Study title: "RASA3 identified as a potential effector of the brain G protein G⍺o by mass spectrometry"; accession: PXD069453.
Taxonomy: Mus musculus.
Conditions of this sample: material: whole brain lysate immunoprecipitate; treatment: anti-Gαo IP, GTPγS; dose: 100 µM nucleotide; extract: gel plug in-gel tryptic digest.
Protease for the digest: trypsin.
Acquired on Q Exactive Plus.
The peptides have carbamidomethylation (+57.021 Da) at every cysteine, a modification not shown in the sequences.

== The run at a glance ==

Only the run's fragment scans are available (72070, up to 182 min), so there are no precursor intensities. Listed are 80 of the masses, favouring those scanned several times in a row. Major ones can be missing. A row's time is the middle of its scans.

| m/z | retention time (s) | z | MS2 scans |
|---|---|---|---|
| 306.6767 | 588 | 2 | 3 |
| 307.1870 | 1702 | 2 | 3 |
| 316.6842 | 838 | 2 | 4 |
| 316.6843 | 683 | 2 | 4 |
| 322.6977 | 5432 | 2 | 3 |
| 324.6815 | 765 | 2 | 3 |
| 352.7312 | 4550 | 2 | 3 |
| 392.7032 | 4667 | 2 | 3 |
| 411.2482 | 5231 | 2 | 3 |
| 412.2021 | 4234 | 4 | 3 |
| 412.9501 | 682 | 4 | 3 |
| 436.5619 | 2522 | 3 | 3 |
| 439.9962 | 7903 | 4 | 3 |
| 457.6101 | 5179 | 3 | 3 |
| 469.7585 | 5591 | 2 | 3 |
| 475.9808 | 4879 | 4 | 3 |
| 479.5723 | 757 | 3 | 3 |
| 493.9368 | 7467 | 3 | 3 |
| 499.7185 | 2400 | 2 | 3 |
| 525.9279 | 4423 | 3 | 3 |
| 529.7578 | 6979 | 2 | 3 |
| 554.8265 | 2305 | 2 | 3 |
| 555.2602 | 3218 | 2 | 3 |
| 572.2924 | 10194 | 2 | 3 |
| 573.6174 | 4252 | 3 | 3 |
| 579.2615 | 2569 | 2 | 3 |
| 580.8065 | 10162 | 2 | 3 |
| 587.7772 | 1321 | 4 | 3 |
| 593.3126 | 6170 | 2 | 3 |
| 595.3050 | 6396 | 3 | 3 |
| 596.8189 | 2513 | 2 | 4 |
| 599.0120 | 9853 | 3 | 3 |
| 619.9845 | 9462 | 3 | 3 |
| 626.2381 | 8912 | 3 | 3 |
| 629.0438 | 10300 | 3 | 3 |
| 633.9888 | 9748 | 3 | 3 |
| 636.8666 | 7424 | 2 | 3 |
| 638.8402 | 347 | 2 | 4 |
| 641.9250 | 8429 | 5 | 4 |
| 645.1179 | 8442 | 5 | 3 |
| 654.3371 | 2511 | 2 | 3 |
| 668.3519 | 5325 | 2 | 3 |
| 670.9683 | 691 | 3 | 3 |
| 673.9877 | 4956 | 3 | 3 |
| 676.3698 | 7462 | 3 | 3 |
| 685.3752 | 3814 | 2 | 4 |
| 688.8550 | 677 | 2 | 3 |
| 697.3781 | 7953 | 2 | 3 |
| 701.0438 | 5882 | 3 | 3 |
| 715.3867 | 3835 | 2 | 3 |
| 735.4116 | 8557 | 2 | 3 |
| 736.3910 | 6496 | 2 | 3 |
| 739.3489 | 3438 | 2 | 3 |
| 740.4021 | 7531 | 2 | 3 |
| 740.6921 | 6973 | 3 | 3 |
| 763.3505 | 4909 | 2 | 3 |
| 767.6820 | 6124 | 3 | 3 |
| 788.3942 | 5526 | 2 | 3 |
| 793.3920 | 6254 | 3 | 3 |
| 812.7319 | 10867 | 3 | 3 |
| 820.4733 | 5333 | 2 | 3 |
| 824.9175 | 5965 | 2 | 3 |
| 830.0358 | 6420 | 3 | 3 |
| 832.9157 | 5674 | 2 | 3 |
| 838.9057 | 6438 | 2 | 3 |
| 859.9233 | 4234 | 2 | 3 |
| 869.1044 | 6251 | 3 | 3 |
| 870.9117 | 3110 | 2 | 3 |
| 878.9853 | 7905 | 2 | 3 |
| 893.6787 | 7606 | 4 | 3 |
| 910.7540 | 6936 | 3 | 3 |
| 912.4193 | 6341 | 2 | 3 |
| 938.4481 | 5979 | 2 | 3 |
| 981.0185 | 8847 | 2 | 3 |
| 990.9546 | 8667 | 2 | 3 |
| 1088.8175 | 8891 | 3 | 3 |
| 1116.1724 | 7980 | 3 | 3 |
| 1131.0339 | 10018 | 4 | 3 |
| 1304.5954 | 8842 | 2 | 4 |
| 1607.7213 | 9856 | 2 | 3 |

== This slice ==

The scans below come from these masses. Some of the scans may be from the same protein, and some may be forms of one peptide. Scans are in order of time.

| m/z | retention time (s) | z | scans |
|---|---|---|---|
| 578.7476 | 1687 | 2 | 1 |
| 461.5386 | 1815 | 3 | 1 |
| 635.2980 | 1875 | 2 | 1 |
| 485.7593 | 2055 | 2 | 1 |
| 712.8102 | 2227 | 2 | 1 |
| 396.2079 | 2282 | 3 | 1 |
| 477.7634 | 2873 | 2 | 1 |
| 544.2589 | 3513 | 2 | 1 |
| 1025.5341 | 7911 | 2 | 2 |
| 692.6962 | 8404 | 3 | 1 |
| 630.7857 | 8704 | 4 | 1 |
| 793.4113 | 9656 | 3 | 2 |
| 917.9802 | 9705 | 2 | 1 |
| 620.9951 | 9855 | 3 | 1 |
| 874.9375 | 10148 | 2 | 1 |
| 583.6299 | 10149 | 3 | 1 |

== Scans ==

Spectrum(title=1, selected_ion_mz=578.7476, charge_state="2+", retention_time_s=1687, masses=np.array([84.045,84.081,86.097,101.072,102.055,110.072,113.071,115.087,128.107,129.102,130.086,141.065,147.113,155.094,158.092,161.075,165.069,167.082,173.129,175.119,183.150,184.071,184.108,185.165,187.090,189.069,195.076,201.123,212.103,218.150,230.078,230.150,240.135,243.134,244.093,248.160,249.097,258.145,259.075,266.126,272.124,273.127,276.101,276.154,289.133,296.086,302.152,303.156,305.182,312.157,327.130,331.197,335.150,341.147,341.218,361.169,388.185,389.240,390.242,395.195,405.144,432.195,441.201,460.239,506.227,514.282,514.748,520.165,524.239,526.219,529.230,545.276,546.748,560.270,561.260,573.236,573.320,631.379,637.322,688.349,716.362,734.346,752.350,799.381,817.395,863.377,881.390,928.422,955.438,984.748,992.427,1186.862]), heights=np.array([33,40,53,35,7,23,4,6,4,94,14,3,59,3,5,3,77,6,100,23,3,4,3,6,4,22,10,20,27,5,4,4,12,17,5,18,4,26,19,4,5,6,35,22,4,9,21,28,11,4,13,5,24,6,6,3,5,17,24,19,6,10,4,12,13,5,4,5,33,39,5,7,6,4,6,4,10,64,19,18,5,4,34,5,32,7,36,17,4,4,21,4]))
Fragment matches: 84.045 [immonium E-H2O], 84.081 [immonium K-NH3], 86.097 [immonium L/I], 101.072 [immonium Q], 102.055 [immonium E], 129.102 [y1-H2O+], 130.086 [y1-NH3+], 147.113 [y1+], 212.103 [b2-CH4SO+], 230.150 [y2-H2O+], 248.160 [y2+], 259.075 [b2-NH3+], 276.101 [b2+], 331.197 [y3-CH4SO+], 341.147 [b3-CH4SO+], 395.195 [y3+], 405.144 [b3+], 432.195 [y7-H2O++], 441.201 [y7++], 460.239 [y4-CH4SO+], 506.227 [y4-H2O+], 520.165 [b4+], 524.239 [y4+], 546.748 [precursor-CH4SO++], 573.320 [y5-CH4SO+], 637.322 [y5+], 688.349 [y6-CH4SO+], 752.350 [y6+], 817.395 [y7-CH4SO+], 863.377 [y7-H2O+], 881.390 [y7+], 992.427 [y8-NH3+]
Proposed sequence: M[Oxidation]QEDIEM[Oxidation]TK
Reliability: 99%
Next best: none close
Protein: Excitatory amino acid transporter 2 (Slc1a2, P43006)

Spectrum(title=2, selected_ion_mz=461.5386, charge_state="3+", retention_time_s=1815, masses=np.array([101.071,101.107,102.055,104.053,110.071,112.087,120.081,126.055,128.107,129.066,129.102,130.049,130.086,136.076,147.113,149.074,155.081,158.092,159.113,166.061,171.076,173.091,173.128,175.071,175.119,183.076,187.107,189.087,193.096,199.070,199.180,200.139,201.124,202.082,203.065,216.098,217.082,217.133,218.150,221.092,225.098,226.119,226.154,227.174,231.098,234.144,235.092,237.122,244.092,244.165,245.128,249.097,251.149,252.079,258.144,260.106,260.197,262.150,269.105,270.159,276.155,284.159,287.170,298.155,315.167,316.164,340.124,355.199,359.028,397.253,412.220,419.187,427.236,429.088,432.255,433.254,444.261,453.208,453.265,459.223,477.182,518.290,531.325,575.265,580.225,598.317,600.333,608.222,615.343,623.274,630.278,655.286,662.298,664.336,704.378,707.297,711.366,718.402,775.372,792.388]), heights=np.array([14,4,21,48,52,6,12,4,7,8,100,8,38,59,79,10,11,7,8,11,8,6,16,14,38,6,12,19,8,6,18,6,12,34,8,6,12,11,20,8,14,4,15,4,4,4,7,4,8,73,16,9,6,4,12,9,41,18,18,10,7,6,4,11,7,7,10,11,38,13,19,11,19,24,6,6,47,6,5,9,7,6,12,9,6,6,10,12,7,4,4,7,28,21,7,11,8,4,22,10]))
Fragment matches: 101.107 [immonium K], 102.055 [immonium E], 104.053 [immonium M], 110.071 [immonium H], 129.102 [y1-H2O+], 130.086 [y1-NH3+], 147.113 [y1+], 187.107 [y3++], 226.154 [y2-H2O+], 244.165 [y2+], 269.105 [b2+], 340.124 [internal HDS], 355.199 [y3-H2O+], 453.208 [internal DSHL], 477.182 [internal HDSH], 575.265 [y5+], 580.225 [a5+], 608.222 [b5+], 662.298 [y6+]
Proposed sequence: MHDSHLSSDEPK
Reliability: 99%
Next best: none close
Protein: Excitatory amino acid transporter 2 (Slc1a2, P43006)

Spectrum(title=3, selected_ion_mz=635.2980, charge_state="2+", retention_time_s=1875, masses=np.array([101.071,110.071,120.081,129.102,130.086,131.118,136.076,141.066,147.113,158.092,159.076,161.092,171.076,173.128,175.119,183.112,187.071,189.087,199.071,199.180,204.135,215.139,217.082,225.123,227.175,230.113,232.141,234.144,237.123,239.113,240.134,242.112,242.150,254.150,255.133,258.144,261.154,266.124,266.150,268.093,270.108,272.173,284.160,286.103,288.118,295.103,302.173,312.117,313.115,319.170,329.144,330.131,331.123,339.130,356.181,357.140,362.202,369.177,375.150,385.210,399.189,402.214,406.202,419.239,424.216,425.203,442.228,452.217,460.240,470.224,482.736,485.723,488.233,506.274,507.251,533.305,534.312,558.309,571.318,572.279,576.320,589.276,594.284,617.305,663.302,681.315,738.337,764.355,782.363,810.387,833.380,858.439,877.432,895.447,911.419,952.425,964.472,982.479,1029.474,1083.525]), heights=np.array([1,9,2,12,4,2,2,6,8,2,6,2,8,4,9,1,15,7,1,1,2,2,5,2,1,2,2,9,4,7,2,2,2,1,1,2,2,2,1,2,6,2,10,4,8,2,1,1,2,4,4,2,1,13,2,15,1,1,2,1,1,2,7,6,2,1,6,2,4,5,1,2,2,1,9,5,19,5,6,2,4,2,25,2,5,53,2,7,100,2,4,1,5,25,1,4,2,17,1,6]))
Fragment matches: 158.092 [y1-NH3+], 159.076 [a2+], 161.092 [internal TS-CO], 171.076 [internal TS-H2O], 175.119 [y1+], 187.071 [b2+], 189.087 [internal TS], 199.071 [internal DT-H2O], 215.139 [internal LT], 217.082 [internal DT], 232.141 [y2+], 270.108 [b3-H2O+], 284.160 [internal TSL-H2O], 288.118 [b3+], 302.173 [internal TSL], 319.170 [y3+], 357.140 [b4-H2O+], 375.150 [b4+], 406.202 [y4+], 460.240 [a5+], 470.224 [b5-H2O+], 482.736 [y10-H2O++], 488.233 [b5+], 507.251 [y5+], 589.276 [b6+], 594.284 [y6+], 663.302 [y7-H2O+], 681.315 [y7+], 764.355 [y8-H2O+], 782.363 [y8+], 877.432 [y9-H2O+], 895.447 [y9+], 964.472 [y10-H2O+], 982.479 [y10+], 1083.525 [y11+]
Proposed sequence: ADTSLTSSTSSGR
Reliability: 99%
Next best: none close
Protein: Synaptopodin-2 (Synpo2, Q91YE8)

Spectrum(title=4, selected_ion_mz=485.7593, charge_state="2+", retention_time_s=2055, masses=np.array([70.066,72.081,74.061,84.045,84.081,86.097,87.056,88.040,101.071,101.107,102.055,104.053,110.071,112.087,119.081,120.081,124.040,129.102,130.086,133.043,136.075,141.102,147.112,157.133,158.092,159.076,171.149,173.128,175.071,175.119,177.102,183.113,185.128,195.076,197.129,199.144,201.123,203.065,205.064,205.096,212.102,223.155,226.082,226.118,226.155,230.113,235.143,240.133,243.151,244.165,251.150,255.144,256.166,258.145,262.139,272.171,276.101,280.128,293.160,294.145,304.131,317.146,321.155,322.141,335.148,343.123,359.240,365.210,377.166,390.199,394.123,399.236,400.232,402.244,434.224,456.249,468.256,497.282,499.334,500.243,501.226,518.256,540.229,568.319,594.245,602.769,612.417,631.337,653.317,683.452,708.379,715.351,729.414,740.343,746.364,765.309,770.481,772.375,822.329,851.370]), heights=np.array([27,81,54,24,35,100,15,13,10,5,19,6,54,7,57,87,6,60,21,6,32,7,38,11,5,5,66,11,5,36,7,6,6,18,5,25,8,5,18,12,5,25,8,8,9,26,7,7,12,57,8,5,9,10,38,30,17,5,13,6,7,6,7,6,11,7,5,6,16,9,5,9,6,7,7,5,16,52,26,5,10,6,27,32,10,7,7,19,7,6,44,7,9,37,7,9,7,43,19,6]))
Fragment matches: 70.066 [immonium P], 72.081 [immonium V], 104.053 [immonium M], 112.087 [immonium R-NH3], 158.092 [y1-NH3+], 171.149 [a2+], 175.119 [y1+], 199.144 [b2+], 226.118 [internal APG], 255.144 [y2-NH3+], 256.166 [b3+], 272.171 [y2+], 276.101 [internal GM[Oxidation]A], 304.131 [internal VGM[Oxidation]], 400.232 [y4+], 497.282 [y5+], 568.319 [y6+], 708.379 [y8-CH4SO+], 715.351 [y7+], 772.375 [y8+]
Proposed sequence: VVGM[Oxidation]APGAPR
Reliability: 99%
Next best: none close
Protein: Tsc22 domain family, member 4 (Tsc22d4, D3YZZ4)

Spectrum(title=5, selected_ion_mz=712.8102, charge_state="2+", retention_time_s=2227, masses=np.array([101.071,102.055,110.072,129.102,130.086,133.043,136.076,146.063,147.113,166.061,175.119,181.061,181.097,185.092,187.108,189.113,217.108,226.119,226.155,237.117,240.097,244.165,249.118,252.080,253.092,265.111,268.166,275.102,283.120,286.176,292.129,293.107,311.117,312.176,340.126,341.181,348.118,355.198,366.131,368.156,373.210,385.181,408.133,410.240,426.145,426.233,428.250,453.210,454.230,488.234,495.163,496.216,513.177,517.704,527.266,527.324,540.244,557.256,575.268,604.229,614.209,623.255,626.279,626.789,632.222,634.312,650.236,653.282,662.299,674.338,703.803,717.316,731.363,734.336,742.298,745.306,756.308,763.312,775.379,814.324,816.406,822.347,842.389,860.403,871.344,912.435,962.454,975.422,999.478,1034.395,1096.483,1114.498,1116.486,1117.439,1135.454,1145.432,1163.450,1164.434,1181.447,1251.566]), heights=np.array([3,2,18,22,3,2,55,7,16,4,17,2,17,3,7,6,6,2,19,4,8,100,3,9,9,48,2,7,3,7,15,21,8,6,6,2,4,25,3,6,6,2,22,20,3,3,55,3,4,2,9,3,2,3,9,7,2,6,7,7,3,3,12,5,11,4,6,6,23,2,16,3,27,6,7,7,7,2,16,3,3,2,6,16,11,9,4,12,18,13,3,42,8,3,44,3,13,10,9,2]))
Compared with scan 2, the neutral mass is about 42.01 Da heavier. The peaks in common include scan 2's y1+, y2+, y5+ and y6+. Shifted by that mass: scan 2's b2+ to 311.117, b5+ to 650.236.
Fragment matches: 102.055 [immonium E], 110.072 [immonium H], 129.102 [y1-H2O+], 130.086 [y1-NH3+], 146.063 [a1+], 147.113 [y1+], 226.155 [y2-H2O+], 244.165 [y2+], 253.092 [internal HD], 283.120 [a2+], 293.107 [b2-H2O+], 311.117 [b2+], 340.126 [internal HDS], 355.198 [y3-H2O+], 373.210 [y3+], 408.133 [b3-H2O+], 426.145 [b3+], 453.210 [internal DSHL], 488.234 [y4+], 495.163 [b4-H2O+], 513.177 [b4+], 517.704 [b9-H2O++], 557.256 [y5-H2O+], 575.268 [y5+], 626.279 [y11++], 632.222 [b5-H2O+], 650.236 [b5+], 662.299 [y6+], 703.803 [precursor-H2O++], 745.306 [b6-H2O+], 763.312 [b6+], 775.379 [y7+], 912.435 [y8+], 999.478 [y9+], 1034.395 [b9-H2O+], 1096.483 [y10-H2O+], 1114.498 [y10+], 1163.450 [b10-H2O+], 1181.447 [b10+], 1251.566 [y11+]
Proposed sequence: [Delta:H(2)C(2)]-M[Oxidation]HDSHLSSDEPK
Reliability: 90%
Next best: none close
Protein: Excitatory amino acid transporter 2 (Slc1a2, P43006)

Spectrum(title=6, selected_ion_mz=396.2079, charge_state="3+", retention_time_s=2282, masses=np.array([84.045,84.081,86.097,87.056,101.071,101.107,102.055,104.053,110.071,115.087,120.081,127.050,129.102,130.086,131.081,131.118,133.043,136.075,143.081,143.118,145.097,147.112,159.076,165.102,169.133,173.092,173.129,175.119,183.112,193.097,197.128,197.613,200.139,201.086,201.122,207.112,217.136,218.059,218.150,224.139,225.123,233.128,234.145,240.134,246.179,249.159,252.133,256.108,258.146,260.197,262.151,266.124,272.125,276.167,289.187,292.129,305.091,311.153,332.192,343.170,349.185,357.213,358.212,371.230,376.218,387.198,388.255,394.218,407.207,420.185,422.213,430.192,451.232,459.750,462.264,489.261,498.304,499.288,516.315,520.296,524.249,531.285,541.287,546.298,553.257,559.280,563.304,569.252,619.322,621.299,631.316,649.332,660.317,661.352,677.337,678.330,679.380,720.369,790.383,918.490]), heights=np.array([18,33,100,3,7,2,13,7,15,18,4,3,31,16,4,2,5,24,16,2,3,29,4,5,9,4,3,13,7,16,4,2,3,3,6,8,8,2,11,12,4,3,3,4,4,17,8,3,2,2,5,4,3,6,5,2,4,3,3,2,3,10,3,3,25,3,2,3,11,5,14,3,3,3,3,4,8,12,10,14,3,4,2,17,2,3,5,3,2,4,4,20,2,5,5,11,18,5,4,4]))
Fragment matches: 84.045 [immonium Q-NH3], 84.081 [immonium K-NH3], 101.071 [immonium Q], 101.107 [a1+], 110.071 [immonium H], 175.119 [y1+], 262.151 [y2+], 311.153 [y6++], 349.185 [y3+], 621.299 [y6+]
Proposed sequence: KHGSRSGQSSR
Reliability: 90%
Next best: none close
Protein: Hornerin (HRNR, Q86YZ3, Homo sapiens), a common contaminant

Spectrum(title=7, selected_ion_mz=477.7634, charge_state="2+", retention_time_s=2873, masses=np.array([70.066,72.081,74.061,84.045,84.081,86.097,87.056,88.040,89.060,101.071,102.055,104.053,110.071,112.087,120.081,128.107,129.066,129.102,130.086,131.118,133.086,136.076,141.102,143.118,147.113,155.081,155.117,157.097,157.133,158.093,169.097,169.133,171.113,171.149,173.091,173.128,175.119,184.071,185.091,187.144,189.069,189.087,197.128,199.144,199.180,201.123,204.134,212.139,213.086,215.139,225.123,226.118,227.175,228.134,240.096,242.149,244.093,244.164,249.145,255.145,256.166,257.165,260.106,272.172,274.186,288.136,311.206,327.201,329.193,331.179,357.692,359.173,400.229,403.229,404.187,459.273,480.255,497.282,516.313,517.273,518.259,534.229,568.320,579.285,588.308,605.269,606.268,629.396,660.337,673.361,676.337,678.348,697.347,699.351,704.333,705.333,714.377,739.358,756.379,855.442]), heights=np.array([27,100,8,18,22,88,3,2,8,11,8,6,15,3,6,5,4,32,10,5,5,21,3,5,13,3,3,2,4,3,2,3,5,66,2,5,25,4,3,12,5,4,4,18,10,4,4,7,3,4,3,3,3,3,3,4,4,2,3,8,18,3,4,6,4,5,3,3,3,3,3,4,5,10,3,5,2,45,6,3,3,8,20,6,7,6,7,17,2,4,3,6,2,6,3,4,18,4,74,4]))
Against scan 4, the neutral mass is about 15.99 Da lighter. Recurring here: that scan's b2+, b3+, y1+, y2+, y4+, y5+ and y6+. Shifted by that mass: that scan's y8+ to 756.379.
Fragment matches: 70.066 [immonium P], 72.081 [immonium V], 101.071 [internal GA-CO], 104.053 [immonium M], 112.087 [immonium R-NH3], 129.066 [internal GA], 129.102 [internal VG-CO], 141.102 [internal AP-CO], 155.081 [internal PG], 157.097 [internal VG], 158.093 [y1-NH3+], 169.097 [internal AP], 171.149 [a2+], 175.119 [y1+], 189.069 [internal GM], 199.144 [b2+], 226.118 [internal APG], 249.145 [y5++], 255.145 [y2-NH3+], 256.166 [b3+], 260.106 [internal GMA], 272.172 [y2+], 288.136 [internal VGM], 359.173 [internal VGMA], 400.229 [y4+], 480.255 [y5-NH3+], 497.282 [y5+], 568.320 [y6+], 739.358 [y8-NH3+], 756.379 [y8+], 855.442 [y9+]
Proposed sequence: VVGMAPGAPR
Reliability: 99%
Next best: none close
Protein: Tsc22 domain family, member 4 (Tsc22d4, D3YZZ4)

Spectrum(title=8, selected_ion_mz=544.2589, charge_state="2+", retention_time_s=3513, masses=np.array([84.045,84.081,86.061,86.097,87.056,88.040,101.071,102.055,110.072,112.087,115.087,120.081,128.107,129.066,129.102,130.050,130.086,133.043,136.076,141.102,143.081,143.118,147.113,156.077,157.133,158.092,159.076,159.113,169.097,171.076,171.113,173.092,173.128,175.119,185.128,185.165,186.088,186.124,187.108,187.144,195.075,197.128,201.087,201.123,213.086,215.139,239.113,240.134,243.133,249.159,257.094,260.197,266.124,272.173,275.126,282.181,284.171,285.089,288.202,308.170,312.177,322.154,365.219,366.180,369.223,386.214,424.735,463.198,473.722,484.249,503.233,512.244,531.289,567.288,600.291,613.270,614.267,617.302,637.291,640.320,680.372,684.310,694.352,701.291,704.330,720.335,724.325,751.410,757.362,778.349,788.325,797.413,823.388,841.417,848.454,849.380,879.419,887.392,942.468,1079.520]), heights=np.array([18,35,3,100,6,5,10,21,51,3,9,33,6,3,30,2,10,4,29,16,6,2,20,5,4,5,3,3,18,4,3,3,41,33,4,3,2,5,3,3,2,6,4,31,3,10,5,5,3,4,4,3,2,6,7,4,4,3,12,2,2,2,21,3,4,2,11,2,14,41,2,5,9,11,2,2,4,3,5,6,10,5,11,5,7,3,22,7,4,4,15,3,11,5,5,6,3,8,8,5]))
Fragment matches: 84.045 [immonium E-H2O], 86.097 [immonium L/I], 102.055 [immonium E], 112.087 [immonium R-NH3], 136.076 [immonium Y], 158.092 [y1-NH3+], 173.128 [a2+], 175.119 [y1+], 201.123 [b2+], 282.181 [b3-H2O+], 322.154 [y2+], 637.291 [y5-CH4SO+], 701.291 [y5+], 724.325 [y6-CH4SO+], 788.325 [y6+], 823.388 [y7-CH4SO+], 887.392 [y7+]
Proposed sequence: SLVSSYEM[Oxidation]R
Reliability: 99%
Next best: none close
Protein: Tsc22 domain family, member 4 (Tsc22d4, D3YZZ4)

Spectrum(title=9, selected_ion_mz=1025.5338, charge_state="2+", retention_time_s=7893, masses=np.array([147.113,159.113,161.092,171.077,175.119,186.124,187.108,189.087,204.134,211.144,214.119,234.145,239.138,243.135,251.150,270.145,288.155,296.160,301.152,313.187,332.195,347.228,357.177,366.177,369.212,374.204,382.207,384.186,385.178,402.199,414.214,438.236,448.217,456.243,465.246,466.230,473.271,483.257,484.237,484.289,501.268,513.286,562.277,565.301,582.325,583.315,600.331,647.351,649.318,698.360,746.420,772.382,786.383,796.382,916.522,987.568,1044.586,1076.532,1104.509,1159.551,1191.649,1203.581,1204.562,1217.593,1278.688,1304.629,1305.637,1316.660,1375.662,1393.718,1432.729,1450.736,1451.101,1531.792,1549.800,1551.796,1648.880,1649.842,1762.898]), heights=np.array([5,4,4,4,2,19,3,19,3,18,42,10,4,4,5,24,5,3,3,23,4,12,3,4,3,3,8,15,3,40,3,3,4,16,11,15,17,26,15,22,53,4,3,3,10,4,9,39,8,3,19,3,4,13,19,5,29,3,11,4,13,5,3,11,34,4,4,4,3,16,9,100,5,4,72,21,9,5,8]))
Fragment matches: 147.113 [y1+], 159.113 [internal SV-CO], 161.092 [a2+], 171.077 [b2-H2O+], 186.124 [internal VN-CO], 187.108 [internal SV], 189.087 [b2+], 214.119 [internal VN], 234.145 [y2+], 251.150 [internal HL], 270.145 [b3-H2O+], 288.155 [b3+], 301.152 [internal SVN], 313.187 [internal VNV], 347.228 [y3+], 374.204 [a4+], 384.186 [b4-H2O+], 385.178 [b4-NH3+], 402.199 [b4+], 414.214 [internal YHL], 473.271 [a5+], 483.257 [b5-H2O+], 484.237 [b5-NH3+], 484.289 [y4+], 501.268 [b5+], 582.325 [b6-H2O+], 583.315 [b6-NH3+], 600.331 [b6+], 647.351 [y5+], 746.420 [y6+], 772.382 [b8+], 916.522 [y8+], 987.568 [y9+], 1044.586 [y10+], 1191.649 [y11+], 1278.688 [y12+], 1304.629 [b14+], 1305.637 [b14+ M+1], 1393.718 [y13+], 1432.729 [y14-H2O+], 1450.736 [y14+], 1531.792 [y15-H2O+], 1549.800 [y15+], 1648.880 [y16+], 1762.898 [y17+]
Proposed sequence: TSVNVVGDSFGAGIVYHLSK
Reliability: 99%
Next best: none close
Protein: Excitatory amino acid transporter 2 (Slc1a2, P43006)

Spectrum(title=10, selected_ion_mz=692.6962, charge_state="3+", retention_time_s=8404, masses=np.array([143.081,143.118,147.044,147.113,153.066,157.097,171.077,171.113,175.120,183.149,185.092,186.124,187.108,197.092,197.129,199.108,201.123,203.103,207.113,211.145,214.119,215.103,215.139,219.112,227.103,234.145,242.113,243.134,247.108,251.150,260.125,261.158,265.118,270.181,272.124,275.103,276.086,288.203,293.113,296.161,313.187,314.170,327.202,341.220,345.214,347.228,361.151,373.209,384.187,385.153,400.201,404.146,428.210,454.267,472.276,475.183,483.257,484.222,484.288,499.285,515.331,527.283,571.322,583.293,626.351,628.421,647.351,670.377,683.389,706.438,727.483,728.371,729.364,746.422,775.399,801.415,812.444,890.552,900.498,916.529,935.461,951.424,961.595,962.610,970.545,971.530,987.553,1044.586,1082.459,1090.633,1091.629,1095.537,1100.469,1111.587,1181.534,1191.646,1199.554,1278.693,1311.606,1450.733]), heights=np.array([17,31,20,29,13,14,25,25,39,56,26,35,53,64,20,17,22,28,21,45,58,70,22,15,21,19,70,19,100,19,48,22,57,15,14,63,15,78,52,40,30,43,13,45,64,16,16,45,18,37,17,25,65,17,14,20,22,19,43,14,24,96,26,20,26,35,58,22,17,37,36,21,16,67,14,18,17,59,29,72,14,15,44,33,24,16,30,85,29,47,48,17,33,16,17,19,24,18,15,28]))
Relative to scan 9, this peptide measures about 26.01 Da heavier. Shared peaks include scan 9's y5+, y6+, y8+, y9+, y10+, y11+, y12+ and y14+. Shifted by that mass: that scan's b2+ to 215.103, b3+ to 314.170, b4+ to 428.210, b5+ to 527.283, b6+ to 626.351.
Fragment matches: 147.113 [y1+], 187.108 [a2+], 197.092 [b2-H2O+], 215.103 [b2+], 234.145 [y2+], 270.181 [internal GIV], 272.124 [internal VGD], 296.161 [b3-H2O+], 313.187 [internal VNV], 314.170 [b3+], 341.220 [internal AGIV], 347.228 [y3+], 400.201 [internal VYH], 428.210 [b4+], 484.288 [y4+], 499.285 [a5+], 527.283 [b5+], 626.351 [b6+], 647.351 [y5+], 746.422 [y6+], 775.399 [y15++], 916.529 [y8+], 970.545 [y9-NH3+], 987.553 [y9+], 1044.586 [y10+], 1191.646 [y11+], 1278.693 [y12+], 1450.733 [y14+]
Proposed sequence: [Delta:H(2)C(2)]-TSVNVVGDSFGAGIVYHLSK
Reliability: 90%
Next best: none close
Protein: Excitatory amino acid transporter 2 (Slc1a2, P43006)

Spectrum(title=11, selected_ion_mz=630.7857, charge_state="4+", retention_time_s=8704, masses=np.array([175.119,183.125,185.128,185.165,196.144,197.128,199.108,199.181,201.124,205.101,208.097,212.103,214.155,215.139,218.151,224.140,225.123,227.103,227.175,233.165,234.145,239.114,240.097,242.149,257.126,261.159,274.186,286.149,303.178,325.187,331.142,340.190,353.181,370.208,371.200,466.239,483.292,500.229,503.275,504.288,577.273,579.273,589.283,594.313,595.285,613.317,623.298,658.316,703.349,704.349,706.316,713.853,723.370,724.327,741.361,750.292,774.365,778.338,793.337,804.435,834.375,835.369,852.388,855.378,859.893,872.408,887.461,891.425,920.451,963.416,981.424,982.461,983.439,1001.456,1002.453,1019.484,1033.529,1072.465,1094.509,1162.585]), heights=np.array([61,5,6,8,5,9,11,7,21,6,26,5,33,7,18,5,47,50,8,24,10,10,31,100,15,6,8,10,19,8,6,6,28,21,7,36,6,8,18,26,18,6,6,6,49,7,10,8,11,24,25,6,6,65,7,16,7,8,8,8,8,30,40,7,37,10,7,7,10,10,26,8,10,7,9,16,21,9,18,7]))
Fragment matches: no assignments
Proposed sequence: no reliable match

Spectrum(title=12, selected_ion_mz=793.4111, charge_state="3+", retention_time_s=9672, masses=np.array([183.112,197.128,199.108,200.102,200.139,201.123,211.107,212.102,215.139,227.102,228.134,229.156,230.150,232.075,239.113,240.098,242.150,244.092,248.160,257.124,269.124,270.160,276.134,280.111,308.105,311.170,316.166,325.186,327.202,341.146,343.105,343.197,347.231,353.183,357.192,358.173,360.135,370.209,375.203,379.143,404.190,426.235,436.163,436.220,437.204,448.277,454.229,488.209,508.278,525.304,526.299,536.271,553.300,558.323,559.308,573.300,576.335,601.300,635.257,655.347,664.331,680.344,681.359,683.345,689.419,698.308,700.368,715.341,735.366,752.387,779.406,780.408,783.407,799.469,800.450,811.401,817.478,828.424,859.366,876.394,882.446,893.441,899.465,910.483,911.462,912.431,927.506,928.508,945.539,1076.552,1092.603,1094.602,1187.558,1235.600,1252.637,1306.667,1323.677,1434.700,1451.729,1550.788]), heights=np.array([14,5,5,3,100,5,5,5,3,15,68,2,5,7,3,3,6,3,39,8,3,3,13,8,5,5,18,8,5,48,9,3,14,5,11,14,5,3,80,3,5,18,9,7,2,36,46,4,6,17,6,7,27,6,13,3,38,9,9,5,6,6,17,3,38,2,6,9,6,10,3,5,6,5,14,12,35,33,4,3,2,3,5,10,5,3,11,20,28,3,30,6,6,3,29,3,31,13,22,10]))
Fragment matches: 183.112 [internal TV-H2O], 199.108 [internal PE-CO], 200.102 [internal QA], 200.139 [a2+], 201.123 [internal TV], 211.107 [b2-NH3+], 227.102 [internal PE], 228.134 [b2+], 230.150 [y2-H2O+], 232.075 [internal AC], 242.150 [internal QI], 244.092 [internal EN], 248.160 [y2+], 257.124 [internal QQ], 276.134 [internal FQ], 280.111 [internal CF-CO], 308.105 [internal CF], 325.186 [internal IQT-H2O], 327.202 [internal NLV], 341.146 [internal PEN], 343.197 [internal IQT], 347.231 [y3+], 357.192 [b3-H2O+], 358.173 [b3-NH3+], 360.135 [internal QAC], 370.209 [internal QQI], 375.203 [b3+], 379.143 [internal ACF], 404.190 [internal FQQ], 436.163 [internal CFQ], 448.277 [y4+], 454.229 [internal PENL], 553.300 [internal PENLV], 558.323 [y5-H2O+], 559.308 [y5-NH3+], 573.300 [a5+], 576.335 [y5+], 601.300 [b5+], 681.359 [internal PENLVQ], 689.419 [y6+], 698.308 [b6-NH3+], 715.341 [b6+], 799.469 [y7-H2O+], 800.450 [y7-NH3+], 811.401 [b7-NH3+], 817.478 [y7+], 828.424 [b7+], 928.508 [y8-NH3+], 945.539 [y8+], 1092.603 [y9+], 1235.600 [y10-NH3+], 1252.637 [y10+], 1323.677 [y11+], 1434.700 [y12-NH3+], 1451.729 [y12+], 1550.788 [y13+]
Proposed sequence: NLFPENLVQACFQQIQTVTK
Reliability: 99%
Next best: none close
Protein: Excitatory amino acid transporter 2 (Slc1a2, P43006)

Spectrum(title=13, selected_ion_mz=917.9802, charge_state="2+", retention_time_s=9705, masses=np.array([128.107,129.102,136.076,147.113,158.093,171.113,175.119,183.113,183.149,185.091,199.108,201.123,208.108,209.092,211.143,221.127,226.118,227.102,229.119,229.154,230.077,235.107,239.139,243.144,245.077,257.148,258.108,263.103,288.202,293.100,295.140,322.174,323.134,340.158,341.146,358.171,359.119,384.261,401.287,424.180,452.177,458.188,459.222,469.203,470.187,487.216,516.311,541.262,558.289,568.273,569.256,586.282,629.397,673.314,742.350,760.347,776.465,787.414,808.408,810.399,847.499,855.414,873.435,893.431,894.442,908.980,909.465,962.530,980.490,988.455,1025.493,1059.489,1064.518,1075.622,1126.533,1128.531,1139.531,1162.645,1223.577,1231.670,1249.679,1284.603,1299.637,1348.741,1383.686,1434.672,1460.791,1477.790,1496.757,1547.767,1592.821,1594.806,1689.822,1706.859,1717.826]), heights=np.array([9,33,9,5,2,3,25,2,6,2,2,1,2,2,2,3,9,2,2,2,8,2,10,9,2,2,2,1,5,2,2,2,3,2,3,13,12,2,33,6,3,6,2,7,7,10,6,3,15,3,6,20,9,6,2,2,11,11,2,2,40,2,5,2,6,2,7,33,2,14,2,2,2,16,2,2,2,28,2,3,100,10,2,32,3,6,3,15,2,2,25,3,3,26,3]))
Fragment matches: 158.093 [y1-NH3+], 175.119 [y1+], 183.113 [internal SL-H2O], 201.123 [internal SL], 226.118 [b2-NH3+], 229.119 [internal EV], 230.077 [internal ND], 243.144 [b2+], 245.077 [internal DE], 288.202 [y2+], 340.158 [b3-H2O+], 341.146 [b3-NH3+], 358.171 [b3+], 359.119 [internal NDE], 384.261 [y3-NH3+], 401.287 [y3+], 458.188 [internal NDEV], 459.222 [a4+], 469.203 [b4-H2O+], 470.187 [b4-NH3+], 487.216 [b4+], 516.311 [y4+], 558.289 [a5+], 568.273 [b5-H2O+], 569.256 [b5-NH3+], 586.282 [b5+], 629.397 [y5+], 673.314 [b6+], 760.347 [b7+], 776.465 [y6+], 847.499 [y7+], 855.414 [b8-H2O+], 873.435 [b8+], 908.980 [precursor-H2O++], 909.465 [precursor-NH3++], 962.530 [y8+], 988.455 [b9+], 1059.489 [b10+], 1075.622 [y9+], 1162.645 [y10+], 1231.670 [y11-H2O+], 1249.679 [y11+], 1348.741 [y12+], 1434.672 [b13+], 1477.790 [y13+], 1547.767 [b14+], 1592.821 [y14+], 1689.822 [y15-NH3+], 1706.859 [y15+]
Proposed sequence: KNDEVSSLDAFLDLIR
Reliability: 99%
Next best: none close
Protein: Excitatory amino acid transporter 2 (Slc1a2, P43006)

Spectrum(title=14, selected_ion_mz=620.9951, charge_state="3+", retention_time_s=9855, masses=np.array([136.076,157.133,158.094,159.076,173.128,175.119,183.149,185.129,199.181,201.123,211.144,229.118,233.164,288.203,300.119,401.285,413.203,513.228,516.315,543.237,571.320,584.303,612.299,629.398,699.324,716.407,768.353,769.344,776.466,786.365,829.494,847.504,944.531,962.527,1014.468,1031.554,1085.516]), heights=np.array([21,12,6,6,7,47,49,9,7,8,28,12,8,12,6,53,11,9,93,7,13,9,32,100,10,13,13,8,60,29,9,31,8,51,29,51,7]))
Against scan 13, the neutral mass is about 26.02 Da heavier. Shared peaks include scan 13's y1+, y2+, y3+, y4+, y5+, y6+, y7+ and y8+. Shifted by that mass: scan 13's b4+ to 513.228, b5+ to 612.299, b6+ to 699.324, b7+ to 786.365, b9+ to 1014.468.
Fragment matches: 158.094 [y1-NH3+], 173.128 [internal SL-CO], 175.119 [y1+], 201.123 [internal SL], 229.118 [internal EV], 288.203 [y2+], 401.285 [y3+], 513.228 [b4+], 516.315 [y4+], 584.303 [a5+], 612.299 [b5+], 629.398 [y5+], 699.324 [b6+], 768.353 [b7-H2O+], 769.344 [b7-NH3+], 776.466 [y6+], 786.365 [b7+], 829.494 [y7-H2O+], 847.504 [y7+], 944.531 [y8-H2O+], 962.527 [y8+], 1014.468 [b9+], 1085.516 [b10+]
Proposed sequence: [Delta:H(2)C(2)]-KNDEVSSLDAFLDLIR
Reliability: 85%
Next best: other [15%]
Protein: Excitatory amino acid transporter 2 (Slc1a2, P43006)

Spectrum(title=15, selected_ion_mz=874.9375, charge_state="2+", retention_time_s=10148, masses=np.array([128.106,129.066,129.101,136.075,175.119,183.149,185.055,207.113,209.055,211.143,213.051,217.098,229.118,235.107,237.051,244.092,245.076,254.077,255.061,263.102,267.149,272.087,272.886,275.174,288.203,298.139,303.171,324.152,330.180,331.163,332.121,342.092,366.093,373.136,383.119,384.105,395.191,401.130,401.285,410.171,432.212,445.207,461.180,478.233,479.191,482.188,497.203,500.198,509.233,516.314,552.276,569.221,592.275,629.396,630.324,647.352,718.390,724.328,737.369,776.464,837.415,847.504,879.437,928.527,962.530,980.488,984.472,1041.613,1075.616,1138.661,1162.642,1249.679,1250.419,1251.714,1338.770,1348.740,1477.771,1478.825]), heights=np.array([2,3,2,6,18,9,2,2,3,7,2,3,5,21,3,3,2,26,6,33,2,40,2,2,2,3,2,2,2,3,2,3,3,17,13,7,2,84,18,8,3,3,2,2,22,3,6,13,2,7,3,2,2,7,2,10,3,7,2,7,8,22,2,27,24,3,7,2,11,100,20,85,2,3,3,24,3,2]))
Against scan 13, the neutral mass is about 86.09 Da lighter. Shared peaks include that scan's y6+, y7+, y8+, y9+, y10+, y11+, y12+ and y13+. Shifted by that mass: scan 13's b3+ to 272.087 (b2+ here), b4+ to 401.130 (b3+ here), b5+ to 500.198 (b4+ here).
Fragment matches: 129.066 [a1+], 175.119 [y1+], 229.118 [internal EV], 244.092 [a2+], 245.076 [internal DE], 254.077 [b2-H2O+], 255.061 [b2-NH3+], 272.087 [b2+], 288.203 [y2+], 373.136 [a3+], 383.119 [b3-H2O+], 384.105 [b3-NH3+], 401.130 [b3+], 401.285 [y3+], 482.188 [b4-H2O+], 500.198 [b4+], 516.314 [y4+], 569.221 [b5-H2O+], 629.396 [y5+], 776.464 [y6+], 847.504 [y7+], 962.530 [y8+], 1075.616 [y9+], 1162.642 [y10+], 1249.679 [y11+], 1348.740 [y12+], 1477.771 [y13+]
Proposed sequence: [Acetyl]-NDEVSSLDAFLDLIR
Reliability: 65%
Next best: other [35%]
Protein: Excitatory amino acid transporter 2 (Slc1a2, P43006), if the peptide is right

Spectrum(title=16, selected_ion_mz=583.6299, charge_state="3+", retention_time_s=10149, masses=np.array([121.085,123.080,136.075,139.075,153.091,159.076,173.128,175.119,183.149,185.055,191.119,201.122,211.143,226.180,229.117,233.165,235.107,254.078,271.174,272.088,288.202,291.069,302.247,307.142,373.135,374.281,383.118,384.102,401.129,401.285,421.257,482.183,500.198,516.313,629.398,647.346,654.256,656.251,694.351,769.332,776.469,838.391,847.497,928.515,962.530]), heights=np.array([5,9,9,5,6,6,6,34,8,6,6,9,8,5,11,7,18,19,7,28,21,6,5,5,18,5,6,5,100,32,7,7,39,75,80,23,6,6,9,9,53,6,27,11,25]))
Against scan 13, the neutral mass is about 86.08 Da lighter. Shared peaks include that scan's y1+, y2+, y3+, y4+, y5+, y6+, y7+ and y8+. Shifted by that mass: scan 13's b3+ to 272.088 (b2+ here), b4+ to 401.129 (b3+ here), b5+ to 500.198 (b4+ here).
Fragment matches: 173.128 [internal SL-CO], 175.119 [y1+], 201.122 [internal SL], 229.117 [internal EV], 254.078 [b2-H2O+], 271.174 [y2-NH3+], 272.088 [b2+], 288.202 [y2+], 373.135 [a3+], 383.118 [b3-H2O+], 384.102 [b3-NH3+], 401.129 [b3+], 401.285 [y3+], 482.183 [b4-H2O+], 500.198 [b4+], 516.313 [y4+], 629.398 [y5+], 656.251 [b6-H2O+], 769.332 [b7-H2O+], 776.469 [y6+], 847.497 [y7+], 962.530 [y8+]
Proposed sequence: [Acetyl]-NDEVSSLDAFLDLIR
Reliability: 85%
Next best: other [15%]
Protein: Excitatory amino acid transporter 2 (Slc1a2, P43006)

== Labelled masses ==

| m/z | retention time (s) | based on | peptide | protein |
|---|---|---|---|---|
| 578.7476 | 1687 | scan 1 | M[Oxidation]QEDIEM[Oxidation]TK | Slc1a2 |
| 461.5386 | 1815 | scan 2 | MHDSHLSSDEPK | Slc1a2 |
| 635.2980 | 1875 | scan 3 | ADTSLTSSTSSGR | Synpo2 |
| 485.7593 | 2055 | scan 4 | VVGM[Oxidation]APGAPR | Tsc22d4 |
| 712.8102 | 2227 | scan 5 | [Delta:H(2)C(2)]-M[Oxidation]HDSHLSSDEPK | Slc1a2 |
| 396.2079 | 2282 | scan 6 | KHGSRSGQSSR | HRNR of Homo sapiens, a contaminant |
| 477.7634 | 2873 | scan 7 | VVGMAPGAPR | Tsc22d4 |
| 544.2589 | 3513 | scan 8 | SLVSSYEM[Oxidation]R | Tsc22d4 |
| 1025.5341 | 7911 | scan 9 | TSVNVVGDSFGAGIVYHLSK | Slc1a2 |
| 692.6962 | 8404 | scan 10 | [Delta:H(2)C(2)]-TSVNVVGDSFGAGIVYHLSK | Slc1a2 |
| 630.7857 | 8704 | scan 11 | unassigned | - |
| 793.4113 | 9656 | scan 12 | NLFPENLVQACFQQIQTVTK | Slc1a2 |
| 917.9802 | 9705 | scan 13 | KNDEVSSLDAFLDLIR | Slc1a2 |
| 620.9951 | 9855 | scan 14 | [Delta:H(2)C(2)]-KNDEVSSLDAFLDLIR | Slc1a2 |
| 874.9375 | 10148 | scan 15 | [Acetyl]-NDEVSSLDAFLDLIR (uncertain) | Slc1a2, if the peptide is right |
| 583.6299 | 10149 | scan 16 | [Acetyl]-NDEVSSLDAFLDLIR | Slc1a2 |

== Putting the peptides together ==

- Scans 1, 2, 5, 9, 10, 12, 13, 14 and 16: 6 peptides of Excitatory amino acid transporter 2 (Slc1a2, P43006). These scans cover residues 18-29, 158-193, 478-497 and 509-517 of its 572 residues. Scan 15 may belong here too.
- Scans 4, 7 and 8: 2 peptides of Tsc22 domain family, member 4 (Tsc22d4, D3YZZ4). These scans cover residues 10-28 of its 168 residues.